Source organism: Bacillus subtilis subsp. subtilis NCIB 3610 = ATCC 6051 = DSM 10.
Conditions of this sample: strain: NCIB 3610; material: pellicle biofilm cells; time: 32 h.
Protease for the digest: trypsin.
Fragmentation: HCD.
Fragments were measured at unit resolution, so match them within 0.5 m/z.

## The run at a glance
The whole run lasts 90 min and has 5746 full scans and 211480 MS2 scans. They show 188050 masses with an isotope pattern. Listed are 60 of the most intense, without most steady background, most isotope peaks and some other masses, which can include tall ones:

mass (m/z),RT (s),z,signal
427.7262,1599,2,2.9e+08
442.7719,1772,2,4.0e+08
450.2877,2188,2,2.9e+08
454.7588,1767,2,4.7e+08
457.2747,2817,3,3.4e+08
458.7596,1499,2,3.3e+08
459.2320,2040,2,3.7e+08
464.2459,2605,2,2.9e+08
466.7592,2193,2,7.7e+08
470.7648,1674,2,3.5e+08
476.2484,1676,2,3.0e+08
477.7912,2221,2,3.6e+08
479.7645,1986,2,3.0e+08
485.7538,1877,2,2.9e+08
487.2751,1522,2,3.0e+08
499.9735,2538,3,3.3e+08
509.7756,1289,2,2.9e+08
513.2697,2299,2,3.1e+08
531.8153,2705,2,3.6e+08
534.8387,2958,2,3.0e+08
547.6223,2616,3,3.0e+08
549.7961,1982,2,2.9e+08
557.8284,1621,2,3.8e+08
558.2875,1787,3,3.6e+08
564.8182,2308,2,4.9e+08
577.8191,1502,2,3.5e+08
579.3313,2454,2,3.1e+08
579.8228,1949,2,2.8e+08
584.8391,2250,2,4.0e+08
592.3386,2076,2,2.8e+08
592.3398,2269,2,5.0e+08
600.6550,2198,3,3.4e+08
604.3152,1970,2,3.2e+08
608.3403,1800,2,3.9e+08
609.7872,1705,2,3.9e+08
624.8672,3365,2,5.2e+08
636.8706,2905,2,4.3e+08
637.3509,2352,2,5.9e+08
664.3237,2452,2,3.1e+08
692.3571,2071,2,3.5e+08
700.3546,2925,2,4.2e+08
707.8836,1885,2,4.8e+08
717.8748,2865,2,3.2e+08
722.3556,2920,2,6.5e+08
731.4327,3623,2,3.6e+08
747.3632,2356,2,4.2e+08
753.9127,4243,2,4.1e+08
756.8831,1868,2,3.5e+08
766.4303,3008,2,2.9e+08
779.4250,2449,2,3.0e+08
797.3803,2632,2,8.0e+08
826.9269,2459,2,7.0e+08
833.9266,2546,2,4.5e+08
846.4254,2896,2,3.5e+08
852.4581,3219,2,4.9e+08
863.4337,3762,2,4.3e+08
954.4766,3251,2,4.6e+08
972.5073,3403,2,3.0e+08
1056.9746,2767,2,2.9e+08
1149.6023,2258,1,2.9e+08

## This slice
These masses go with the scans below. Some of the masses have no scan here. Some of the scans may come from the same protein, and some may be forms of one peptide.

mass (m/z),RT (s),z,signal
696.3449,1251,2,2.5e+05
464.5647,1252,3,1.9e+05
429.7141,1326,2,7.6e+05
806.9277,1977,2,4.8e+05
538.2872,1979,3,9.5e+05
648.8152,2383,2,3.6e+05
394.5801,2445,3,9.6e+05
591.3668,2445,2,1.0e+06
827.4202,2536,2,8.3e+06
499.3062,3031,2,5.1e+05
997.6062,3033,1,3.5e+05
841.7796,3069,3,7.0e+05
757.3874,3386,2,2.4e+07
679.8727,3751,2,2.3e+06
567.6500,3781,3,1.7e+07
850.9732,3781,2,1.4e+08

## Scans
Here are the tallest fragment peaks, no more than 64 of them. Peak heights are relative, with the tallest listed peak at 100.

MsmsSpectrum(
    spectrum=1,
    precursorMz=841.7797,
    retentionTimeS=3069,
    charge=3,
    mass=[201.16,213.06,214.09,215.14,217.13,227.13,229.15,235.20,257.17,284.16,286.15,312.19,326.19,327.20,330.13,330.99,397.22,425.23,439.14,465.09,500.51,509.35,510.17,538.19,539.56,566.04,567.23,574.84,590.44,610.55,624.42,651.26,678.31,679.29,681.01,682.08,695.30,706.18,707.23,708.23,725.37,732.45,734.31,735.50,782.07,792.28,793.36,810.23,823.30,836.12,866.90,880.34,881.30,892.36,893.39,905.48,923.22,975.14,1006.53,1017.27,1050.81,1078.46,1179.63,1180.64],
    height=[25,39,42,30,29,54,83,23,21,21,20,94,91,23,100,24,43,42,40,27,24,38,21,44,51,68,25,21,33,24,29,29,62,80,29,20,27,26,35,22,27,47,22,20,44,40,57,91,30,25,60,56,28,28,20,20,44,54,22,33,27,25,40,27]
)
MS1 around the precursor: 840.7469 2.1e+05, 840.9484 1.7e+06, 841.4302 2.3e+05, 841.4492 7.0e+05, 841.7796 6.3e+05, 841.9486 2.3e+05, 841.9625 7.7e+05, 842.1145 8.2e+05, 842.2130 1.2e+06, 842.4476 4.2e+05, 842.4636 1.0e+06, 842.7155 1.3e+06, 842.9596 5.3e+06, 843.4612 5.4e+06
Candidates, best first: unidentified

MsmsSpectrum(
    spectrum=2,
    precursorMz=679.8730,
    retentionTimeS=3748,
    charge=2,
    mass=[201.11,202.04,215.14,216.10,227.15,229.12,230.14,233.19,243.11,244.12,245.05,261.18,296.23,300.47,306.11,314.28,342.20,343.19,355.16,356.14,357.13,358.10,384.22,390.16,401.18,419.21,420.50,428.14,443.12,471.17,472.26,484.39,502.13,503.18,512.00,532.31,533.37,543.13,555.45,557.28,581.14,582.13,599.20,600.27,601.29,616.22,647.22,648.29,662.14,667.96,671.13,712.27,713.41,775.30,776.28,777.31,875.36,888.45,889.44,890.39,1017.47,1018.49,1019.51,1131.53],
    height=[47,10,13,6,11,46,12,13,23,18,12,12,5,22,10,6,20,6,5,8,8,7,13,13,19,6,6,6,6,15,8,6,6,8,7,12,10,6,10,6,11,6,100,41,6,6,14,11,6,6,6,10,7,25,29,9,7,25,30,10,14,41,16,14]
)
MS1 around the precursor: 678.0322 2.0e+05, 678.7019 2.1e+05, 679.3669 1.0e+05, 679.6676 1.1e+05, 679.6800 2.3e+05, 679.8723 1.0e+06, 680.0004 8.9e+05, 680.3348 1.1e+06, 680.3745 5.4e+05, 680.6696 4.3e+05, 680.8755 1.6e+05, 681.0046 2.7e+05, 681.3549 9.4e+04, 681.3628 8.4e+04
Candidates, best first:
* DLLEIQDLIMR (confidence 0.95)
Peak labels: a2 = 201.11, b2 = 229.12, y6 = 775.30, y7 = 888.45, b3 = 342.20, y3-H2O = 401.18, b4 = 471.17, y8 = 1017.47, y5 = 647.22, y4 = 532.31, y2 = 306.11, b6 = 712.27, y3 = 419.21, a3 = 314.28, a4 = 443.12

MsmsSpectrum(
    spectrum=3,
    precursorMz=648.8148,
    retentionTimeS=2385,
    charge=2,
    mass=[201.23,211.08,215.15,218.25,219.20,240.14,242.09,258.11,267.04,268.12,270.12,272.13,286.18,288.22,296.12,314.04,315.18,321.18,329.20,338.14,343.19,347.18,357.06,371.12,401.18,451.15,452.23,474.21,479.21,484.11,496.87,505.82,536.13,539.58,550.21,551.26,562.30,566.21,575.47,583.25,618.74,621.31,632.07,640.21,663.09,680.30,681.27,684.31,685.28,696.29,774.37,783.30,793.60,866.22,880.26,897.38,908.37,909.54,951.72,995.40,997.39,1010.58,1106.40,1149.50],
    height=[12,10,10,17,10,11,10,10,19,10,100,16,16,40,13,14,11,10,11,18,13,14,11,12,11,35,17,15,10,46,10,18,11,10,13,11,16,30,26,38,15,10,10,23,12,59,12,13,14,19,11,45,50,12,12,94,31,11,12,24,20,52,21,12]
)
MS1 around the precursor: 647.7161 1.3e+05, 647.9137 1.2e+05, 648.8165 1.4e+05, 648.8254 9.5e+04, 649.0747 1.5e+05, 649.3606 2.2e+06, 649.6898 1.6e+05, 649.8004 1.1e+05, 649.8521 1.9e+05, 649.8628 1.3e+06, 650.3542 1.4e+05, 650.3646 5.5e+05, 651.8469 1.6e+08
Candidates, best first: unassigned

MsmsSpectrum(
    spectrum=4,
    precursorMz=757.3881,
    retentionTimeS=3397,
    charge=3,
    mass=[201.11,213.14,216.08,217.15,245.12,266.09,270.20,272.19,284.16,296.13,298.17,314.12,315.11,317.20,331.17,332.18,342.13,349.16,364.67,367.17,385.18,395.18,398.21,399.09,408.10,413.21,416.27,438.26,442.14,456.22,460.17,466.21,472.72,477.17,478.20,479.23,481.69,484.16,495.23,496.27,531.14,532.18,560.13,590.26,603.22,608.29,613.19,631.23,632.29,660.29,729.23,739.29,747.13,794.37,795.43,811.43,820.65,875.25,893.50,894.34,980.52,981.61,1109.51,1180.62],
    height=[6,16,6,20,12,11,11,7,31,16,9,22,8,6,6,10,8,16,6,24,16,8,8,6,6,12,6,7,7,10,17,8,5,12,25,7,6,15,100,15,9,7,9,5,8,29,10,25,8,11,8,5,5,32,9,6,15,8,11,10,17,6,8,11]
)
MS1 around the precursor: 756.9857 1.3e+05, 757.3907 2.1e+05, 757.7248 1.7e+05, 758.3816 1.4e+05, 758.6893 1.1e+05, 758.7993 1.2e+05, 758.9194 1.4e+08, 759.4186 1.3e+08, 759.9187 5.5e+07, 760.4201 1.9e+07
Candidates, best first:
* APDTVFPFSQAESVWLPNHK (confidence 0.90)
Peak labels: y4 = 495.23, y6 = 794.37, y2 or b3 = 284.16, y5 = 608.29, b6 = 631.23, y4-NH3 = 478.20, b4-H2O = 367.17, y8 = 980.52, b4 = 385.18, y4 iso1 = 496.27, y14^2 = 820.65, b5 = 484.16, y4-H2O = 477.17, b3-H2O or y2-H2O = 266.09, y10 = 1180.62, y7 = 893.50, a5 = 456.22, b6-H2O = 613.19, y6 iso1 = 795.43, y3 = 398.21, y9 = 1109.51, b5-H2O or y12^3 = 466.21, b6 iso1 = 632.29, y4-NH3 iso1 = 479.23, y8 iso1 = 981.61, y14-H2O^2 = 811.43

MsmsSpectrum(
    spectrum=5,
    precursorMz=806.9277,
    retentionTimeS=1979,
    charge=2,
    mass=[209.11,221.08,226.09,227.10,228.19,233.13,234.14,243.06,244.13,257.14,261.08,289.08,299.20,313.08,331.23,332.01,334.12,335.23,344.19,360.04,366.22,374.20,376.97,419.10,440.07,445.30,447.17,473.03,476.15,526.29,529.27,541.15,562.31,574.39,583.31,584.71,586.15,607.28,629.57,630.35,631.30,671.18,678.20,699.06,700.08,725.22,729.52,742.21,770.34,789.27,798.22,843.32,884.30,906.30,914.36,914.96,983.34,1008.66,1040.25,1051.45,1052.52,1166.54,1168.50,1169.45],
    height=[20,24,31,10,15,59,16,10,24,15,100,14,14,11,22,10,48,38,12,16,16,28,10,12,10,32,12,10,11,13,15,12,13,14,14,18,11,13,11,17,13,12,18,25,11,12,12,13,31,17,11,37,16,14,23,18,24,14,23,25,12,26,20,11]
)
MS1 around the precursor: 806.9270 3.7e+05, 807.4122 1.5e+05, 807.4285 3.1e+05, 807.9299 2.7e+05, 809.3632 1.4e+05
Candidates, best first:
* YGLIDHAGGVGQAINK (confidence 0.99)
Peak labels: y2 = 261.08, b3 = 334.12, y9 = 843.32, y4 = 445.30, b7 = 770.34, y3 = 374.20, y12 = 1166.54, y11 = 1051.45, b10 = 983.34, b2 = 221.08, y2-NH3 = 244.13, y10 = 914.36, b12 = 1168.50, y6 = 630.35, b9 = 884.30, b5 = 562.31, y11^2 = 526.29, y11 iso1 = 1052.52, y7 = 729.52, b4 = 447.17, b12 iso1 = 1169.45, y2-H2O = 243.06

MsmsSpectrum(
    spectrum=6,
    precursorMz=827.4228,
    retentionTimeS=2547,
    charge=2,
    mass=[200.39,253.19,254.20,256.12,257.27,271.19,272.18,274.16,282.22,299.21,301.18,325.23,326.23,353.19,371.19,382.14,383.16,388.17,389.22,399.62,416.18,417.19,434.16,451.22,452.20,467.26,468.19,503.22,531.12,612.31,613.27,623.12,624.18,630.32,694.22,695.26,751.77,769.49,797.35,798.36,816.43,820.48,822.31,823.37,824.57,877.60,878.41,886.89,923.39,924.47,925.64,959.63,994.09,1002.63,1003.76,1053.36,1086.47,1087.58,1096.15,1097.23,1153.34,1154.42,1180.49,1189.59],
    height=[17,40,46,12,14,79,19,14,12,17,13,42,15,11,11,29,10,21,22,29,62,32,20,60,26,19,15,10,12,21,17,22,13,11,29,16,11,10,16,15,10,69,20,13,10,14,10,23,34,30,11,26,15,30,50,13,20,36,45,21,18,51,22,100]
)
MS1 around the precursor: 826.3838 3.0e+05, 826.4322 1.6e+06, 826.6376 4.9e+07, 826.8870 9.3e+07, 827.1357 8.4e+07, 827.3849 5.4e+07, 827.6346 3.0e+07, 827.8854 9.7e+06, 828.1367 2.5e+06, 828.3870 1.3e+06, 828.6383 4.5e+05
Candidates, best first: unidentified

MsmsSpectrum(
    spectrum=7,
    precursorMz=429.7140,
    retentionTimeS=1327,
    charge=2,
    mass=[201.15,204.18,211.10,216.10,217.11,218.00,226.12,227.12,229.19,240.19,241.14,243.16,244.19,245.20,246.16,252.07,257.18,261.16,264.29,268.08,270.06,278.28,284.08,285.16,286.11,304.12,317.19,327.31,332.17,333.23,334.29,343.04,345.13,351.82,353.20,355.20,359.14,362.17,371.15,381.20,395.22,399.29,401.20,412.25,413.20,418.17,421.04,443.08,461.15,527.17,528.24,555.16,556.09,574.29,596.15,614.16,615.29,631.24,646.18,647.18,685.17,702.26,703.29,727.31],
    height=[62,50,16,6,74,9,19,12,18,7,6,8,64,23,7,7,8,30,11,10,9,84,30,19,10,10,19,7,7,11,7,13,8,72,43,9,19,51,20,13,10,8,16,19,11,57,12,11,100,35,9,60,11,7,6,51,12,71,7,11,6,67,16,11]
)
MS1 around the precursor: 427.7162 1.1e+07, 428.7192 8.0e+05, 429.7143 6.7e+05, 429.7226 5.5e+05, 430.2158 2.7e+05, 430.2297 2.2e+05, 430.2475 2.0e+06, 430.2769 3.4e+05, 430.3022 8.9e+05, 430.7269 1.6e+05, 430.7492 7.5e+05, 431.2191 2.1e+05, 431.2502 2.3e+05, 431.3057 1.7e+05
Candidates, best first:
* NEEEIPK (confidence 0.30)
Peak labels: y2 or b2 = 244.19, b2-H2O or y2-H2O = 226.12, prec-H2O^2 = 421.04, y6-NH3 = 727.31, b3-H2O = 355.20, a3 = 345.13, a2 = 216.10

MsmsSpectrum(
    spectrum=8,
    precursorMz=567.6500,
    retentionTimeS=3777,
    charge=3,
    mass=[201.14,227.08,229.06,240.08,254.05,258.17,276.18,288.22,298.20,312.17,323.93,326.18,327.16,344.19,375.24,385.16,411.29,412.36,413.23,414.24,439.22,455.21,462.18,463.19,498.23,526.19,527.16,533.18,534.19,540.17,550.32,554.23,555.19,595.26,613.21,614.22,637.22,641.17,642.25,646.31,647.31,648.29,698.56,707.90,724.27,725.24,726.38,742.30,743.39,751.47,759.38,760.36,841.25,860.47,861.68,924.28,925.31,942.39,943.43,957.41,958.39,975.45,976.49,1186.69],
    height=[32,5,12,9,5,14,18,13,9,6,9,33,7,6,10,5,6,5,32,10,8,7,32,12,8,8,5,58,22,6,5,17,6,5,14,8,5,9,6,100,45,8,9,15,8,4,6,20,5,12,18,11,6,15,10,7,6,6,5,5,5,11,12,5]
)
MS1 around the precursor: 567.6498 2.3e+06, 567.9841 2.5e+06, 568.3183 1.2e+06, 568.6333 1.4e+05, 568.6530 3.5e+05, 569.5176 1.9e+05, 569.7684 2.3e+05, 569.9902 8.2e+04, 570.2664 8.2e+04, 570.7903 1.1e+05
Candidates, best first:
* TVSPLDIDTIIASVEK (confidence 0.99)
Peak labels: y6 = 646.31, y5 = 533.18, y6 iso1 = 647.31, b2 = 201.14, y4 = 462.18, y5 iso1 = 534.19, y7 = 759.38, y2 = 276.18, y8 = 860.47, y13^2 = 707.90, b6 = 613.21, b3 = 288.22, y4 iso1 = 463.19, y7 iso1 = 760.36, y9 = 975.45, y3 = 375.24, y6^2 = 323.93, b6 iso1 = 614.22, b5 = 498.23, b8 = 841.25, b9 = 942.39, b7 = 726.38, b6-H2O = 595.26, b4 = 385.16

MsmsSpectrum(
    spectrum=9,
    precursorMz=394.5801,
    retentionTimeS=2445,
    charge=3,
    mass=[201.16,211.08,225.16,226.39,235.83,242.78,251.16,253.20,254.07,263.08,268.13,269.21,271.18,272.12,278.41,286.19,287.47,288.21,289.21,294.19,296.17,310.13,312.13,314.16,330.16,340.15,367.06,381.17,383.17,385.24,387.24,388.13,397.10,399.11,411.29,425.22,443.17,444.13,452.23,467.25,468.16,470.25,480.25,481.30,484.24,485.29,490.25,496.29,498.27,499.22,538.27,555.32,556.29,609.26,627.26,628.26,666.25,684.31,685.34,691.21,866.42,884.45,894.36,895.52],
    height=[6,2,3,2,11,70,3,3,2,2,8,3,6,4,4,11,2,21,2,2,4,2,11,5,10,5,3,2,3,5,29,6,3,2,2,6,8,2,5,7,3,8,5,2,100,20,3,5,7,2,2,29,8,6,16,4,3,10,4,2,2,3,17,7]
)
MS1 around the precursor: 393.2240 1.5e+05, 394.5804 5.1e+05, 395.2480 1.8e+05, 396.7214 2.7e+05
Candidates, best first:
* AILSLEAPVLR (confidence 0.99)
Peak labels: y4 = 484.24, y4^2 = 242.78, y3 = 387.24, y5 = 555.32, y2 = 288.21, y4 iso1 = 485.29, b9 = 894.36, b6 = 627.26, y6 = 684.31, a5 = 470.25, y5 iso1 = 556.29, b9 iso1 = 895.52, y4-NH3 = 467.25, b5 = 498.27, b6-H2O = 609.26, y3 iso1 = 388.13, b5-H2O = 480.25, b6^2 = 314.16, b4 = 385.24, b6 iso1 = 628.26, y6 iso1 = 685.34, y8 = 884.45, y4-NH3 iso1 = 468.16, b5-H2O iso1 = 481.30

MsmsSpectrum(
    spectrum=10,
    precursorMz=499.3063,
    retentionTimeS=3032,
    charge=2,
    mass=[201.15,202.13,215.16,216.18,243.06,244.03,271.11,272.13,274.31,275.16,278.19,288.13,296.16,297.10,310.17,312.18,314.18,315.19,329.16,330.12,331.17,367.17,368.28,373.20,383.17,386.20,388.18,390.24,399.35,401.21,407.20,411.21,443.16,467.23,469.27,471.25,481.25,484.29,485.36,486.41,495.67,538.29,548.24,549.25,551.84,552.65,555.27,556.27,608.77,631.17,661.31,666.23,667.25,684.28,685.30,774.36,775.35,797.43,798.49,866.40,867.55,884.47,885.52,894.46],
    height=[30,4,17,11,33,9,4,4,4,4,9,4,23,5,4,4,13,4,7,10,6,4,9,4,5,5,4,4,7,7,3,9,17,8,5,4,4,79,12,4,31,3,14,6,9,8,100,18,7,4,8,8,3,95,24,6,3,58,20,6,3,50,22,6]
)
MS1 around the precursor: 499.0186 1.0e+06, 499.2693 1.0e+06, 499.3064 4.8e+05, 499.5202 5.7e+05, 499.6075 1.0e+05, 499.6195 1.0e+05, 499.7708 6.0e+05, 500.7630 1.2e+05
Against scan 9, the neutral mass is about 184.12 Da lighter. Shared peaks include that scan's y2, y4, y4^2, y5, y6 and y8. Shifted by that mass: that scan's b4 to 201.15 (b2 here), b5 to 314.18 (b3 here), b6 to 443.16 (b4 here).
Candidates, best first:
* LSLEAPVLR (confidence 0.99)
Peak labels: y5 = 555.27, y6 = 684.28, y4 = 484.29, y7 = 797.43, y8 = 884.47, y4^2 = 243.06, b2 = 201.15, y6 iso1 = 685.30, b3-H2O = 296.16, y8 iso1 = 885.52, y7 iso1 = 798.49, y5 iso1 = 556.27, b4 = 443.16, b3 = 314.18, y4 iso1 = 485.36, y5^2 = 278.19, y4-NH3 = 467.23, y8-H2O = 866.40, y2 = 288.13, y2-NH3 = 271.11, y5-NH3 = 538.29, y8-H2O iso1 = 867.55

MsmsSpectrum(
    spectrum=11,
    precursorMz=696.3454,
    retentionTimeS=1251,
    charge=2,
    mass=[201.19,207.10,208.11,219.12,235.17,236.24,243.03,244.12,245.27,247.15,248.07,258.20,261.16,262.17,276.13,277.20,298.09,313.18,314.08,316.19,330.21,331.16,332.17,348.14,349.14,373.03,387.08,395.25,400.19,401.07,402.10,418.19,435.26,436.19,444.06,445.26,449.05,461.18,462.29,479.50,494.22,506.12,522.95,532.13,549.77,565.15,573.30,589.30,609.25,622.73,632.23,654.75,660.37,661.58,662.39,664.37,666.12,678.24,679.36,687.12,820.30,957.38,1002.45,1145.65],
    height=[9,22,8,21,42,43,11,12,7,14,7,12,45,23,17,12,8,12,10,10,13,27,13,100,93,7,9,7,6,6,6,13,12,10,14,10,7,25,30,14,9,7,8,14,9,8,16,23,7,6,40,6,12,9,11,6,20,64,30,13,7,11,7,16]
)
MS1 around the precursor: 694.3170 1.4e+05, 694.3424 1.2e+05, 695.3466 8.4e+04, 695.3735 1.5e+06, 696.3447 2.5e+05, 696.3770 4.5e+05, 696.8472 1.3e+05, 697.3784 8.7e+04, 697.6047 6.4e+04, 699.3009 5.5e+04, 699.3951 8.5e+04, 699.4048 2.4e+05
Candidates, best first:
* FVTSHSNITEEK (confidence 0.99)
Peak labels: b3 = 348.14, a2 = 219.12, y2 = 276.13, y10^2 = 573.30, y10 = 1145.65, b2 = 247.15, y8^2 = 479.50, b3-H2O = 330.21, b4 = 435.26, y2-H2O = 258.20, y8 = 957.38, y3-H2O or b7^2 = 387.08, y9^2 = 522.95, y7 = 820.30, y4 = 506.12, y11^2 = 622.73

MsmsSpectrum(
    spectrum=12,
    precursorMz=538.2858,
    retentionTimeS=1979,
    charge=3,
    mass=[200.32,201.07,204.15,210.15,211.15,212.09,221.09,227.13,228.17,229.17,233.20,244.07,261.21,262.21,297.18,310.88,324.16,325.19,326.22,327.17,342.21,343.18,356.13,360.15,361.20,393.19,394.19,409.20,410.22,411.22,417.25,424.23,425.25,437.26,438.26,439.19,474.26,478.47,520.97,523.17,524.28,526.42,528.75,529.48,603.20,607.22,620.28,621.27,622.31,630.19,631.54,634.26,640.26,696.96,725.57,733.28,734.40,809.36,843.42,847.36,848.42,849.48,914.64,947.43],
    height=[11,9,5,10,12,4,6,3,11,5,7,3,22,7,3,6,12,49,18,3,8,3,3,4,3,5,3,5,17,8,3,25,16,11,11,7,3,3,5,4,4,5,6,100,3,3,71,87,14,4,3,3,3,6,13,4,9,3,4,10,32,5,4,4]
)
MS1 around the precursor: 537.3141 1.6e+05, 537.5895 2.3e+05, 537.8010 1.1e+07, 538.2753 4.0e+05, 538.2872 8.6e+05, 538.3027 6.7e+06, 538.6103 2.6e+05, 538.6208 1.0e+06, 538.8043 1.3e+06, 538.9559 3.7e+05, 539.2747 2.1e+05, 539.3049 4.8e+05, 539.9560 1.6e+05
Same neutral mass as scan 5, at another charge and at about the same time. Recurring here: that scan's b2, y2, y9, y10 and y11^2.
Candidates, best first:
* YGLIDHAGGVGQAINK (confidence 0.99)
Peak labels: b13^2 = 620.28, y2 = 261.21, y15^2 = 725.57, b2 = 221.09, y14^2 = 696.96, b11^2 = 520.97, y11^2 = 526.42, y9 = 843.42, y10 = 914.64

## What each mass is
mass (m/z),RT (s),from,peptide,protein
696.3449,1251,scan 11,FVTSHSNITEEK,tepA
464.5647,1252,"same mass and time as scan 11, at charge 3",FVTSHSNITEEK,tepA
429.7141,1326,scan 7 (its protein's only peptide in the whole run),NEEEIPK (only a guess),"Uncharacterized protein (A0A0D1K8H9), if the peptide is right (rests on one peptide)"
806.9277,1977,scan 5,YGLIDHAGGVGQAINK,tepA
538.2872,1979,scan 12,YGLIDHAGGVGQAINK,tepA
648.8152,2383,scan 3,unknown,-
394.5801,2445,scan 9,AILSLEAPVLR,pdhB
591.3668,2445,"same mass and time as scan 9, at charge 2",AILSLEAPVLR,pdhB
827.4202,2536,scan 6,unknown,-
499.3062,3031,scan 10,LSLEAPVLR,pdhB
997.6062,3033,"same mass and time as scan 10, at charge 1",LSLEAPVLR,pdhB
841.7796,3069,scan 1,unknown,-
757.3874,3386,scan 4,APDTVFPFSQAESVWLPNHK,pdhB
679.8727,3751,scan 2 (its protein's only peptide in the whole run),DLLEIQDLIMR,zpdO (rests on one peptide)
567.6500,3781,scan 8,TVSPLDIDTIIASVEK,pdhB
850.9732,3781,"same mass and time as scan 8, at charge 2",TVSPLDIDTIIASVEK,pdhB

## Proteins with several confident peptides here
- Scans 4, 8, 9 and 10: 4 peptides of Pyruvate dehydrogenase E1 component subunit beta (pdhB, P21882). These scans cover residues 238-253, 281-291 and 294-313 of its 325 residues.
- Scans 5, 11 and 12: 2 peptides of Translocation-enhancing protein TepA (tepA, Q99171). These scans cover residues 175-186 and 213-228 of its 245 residues.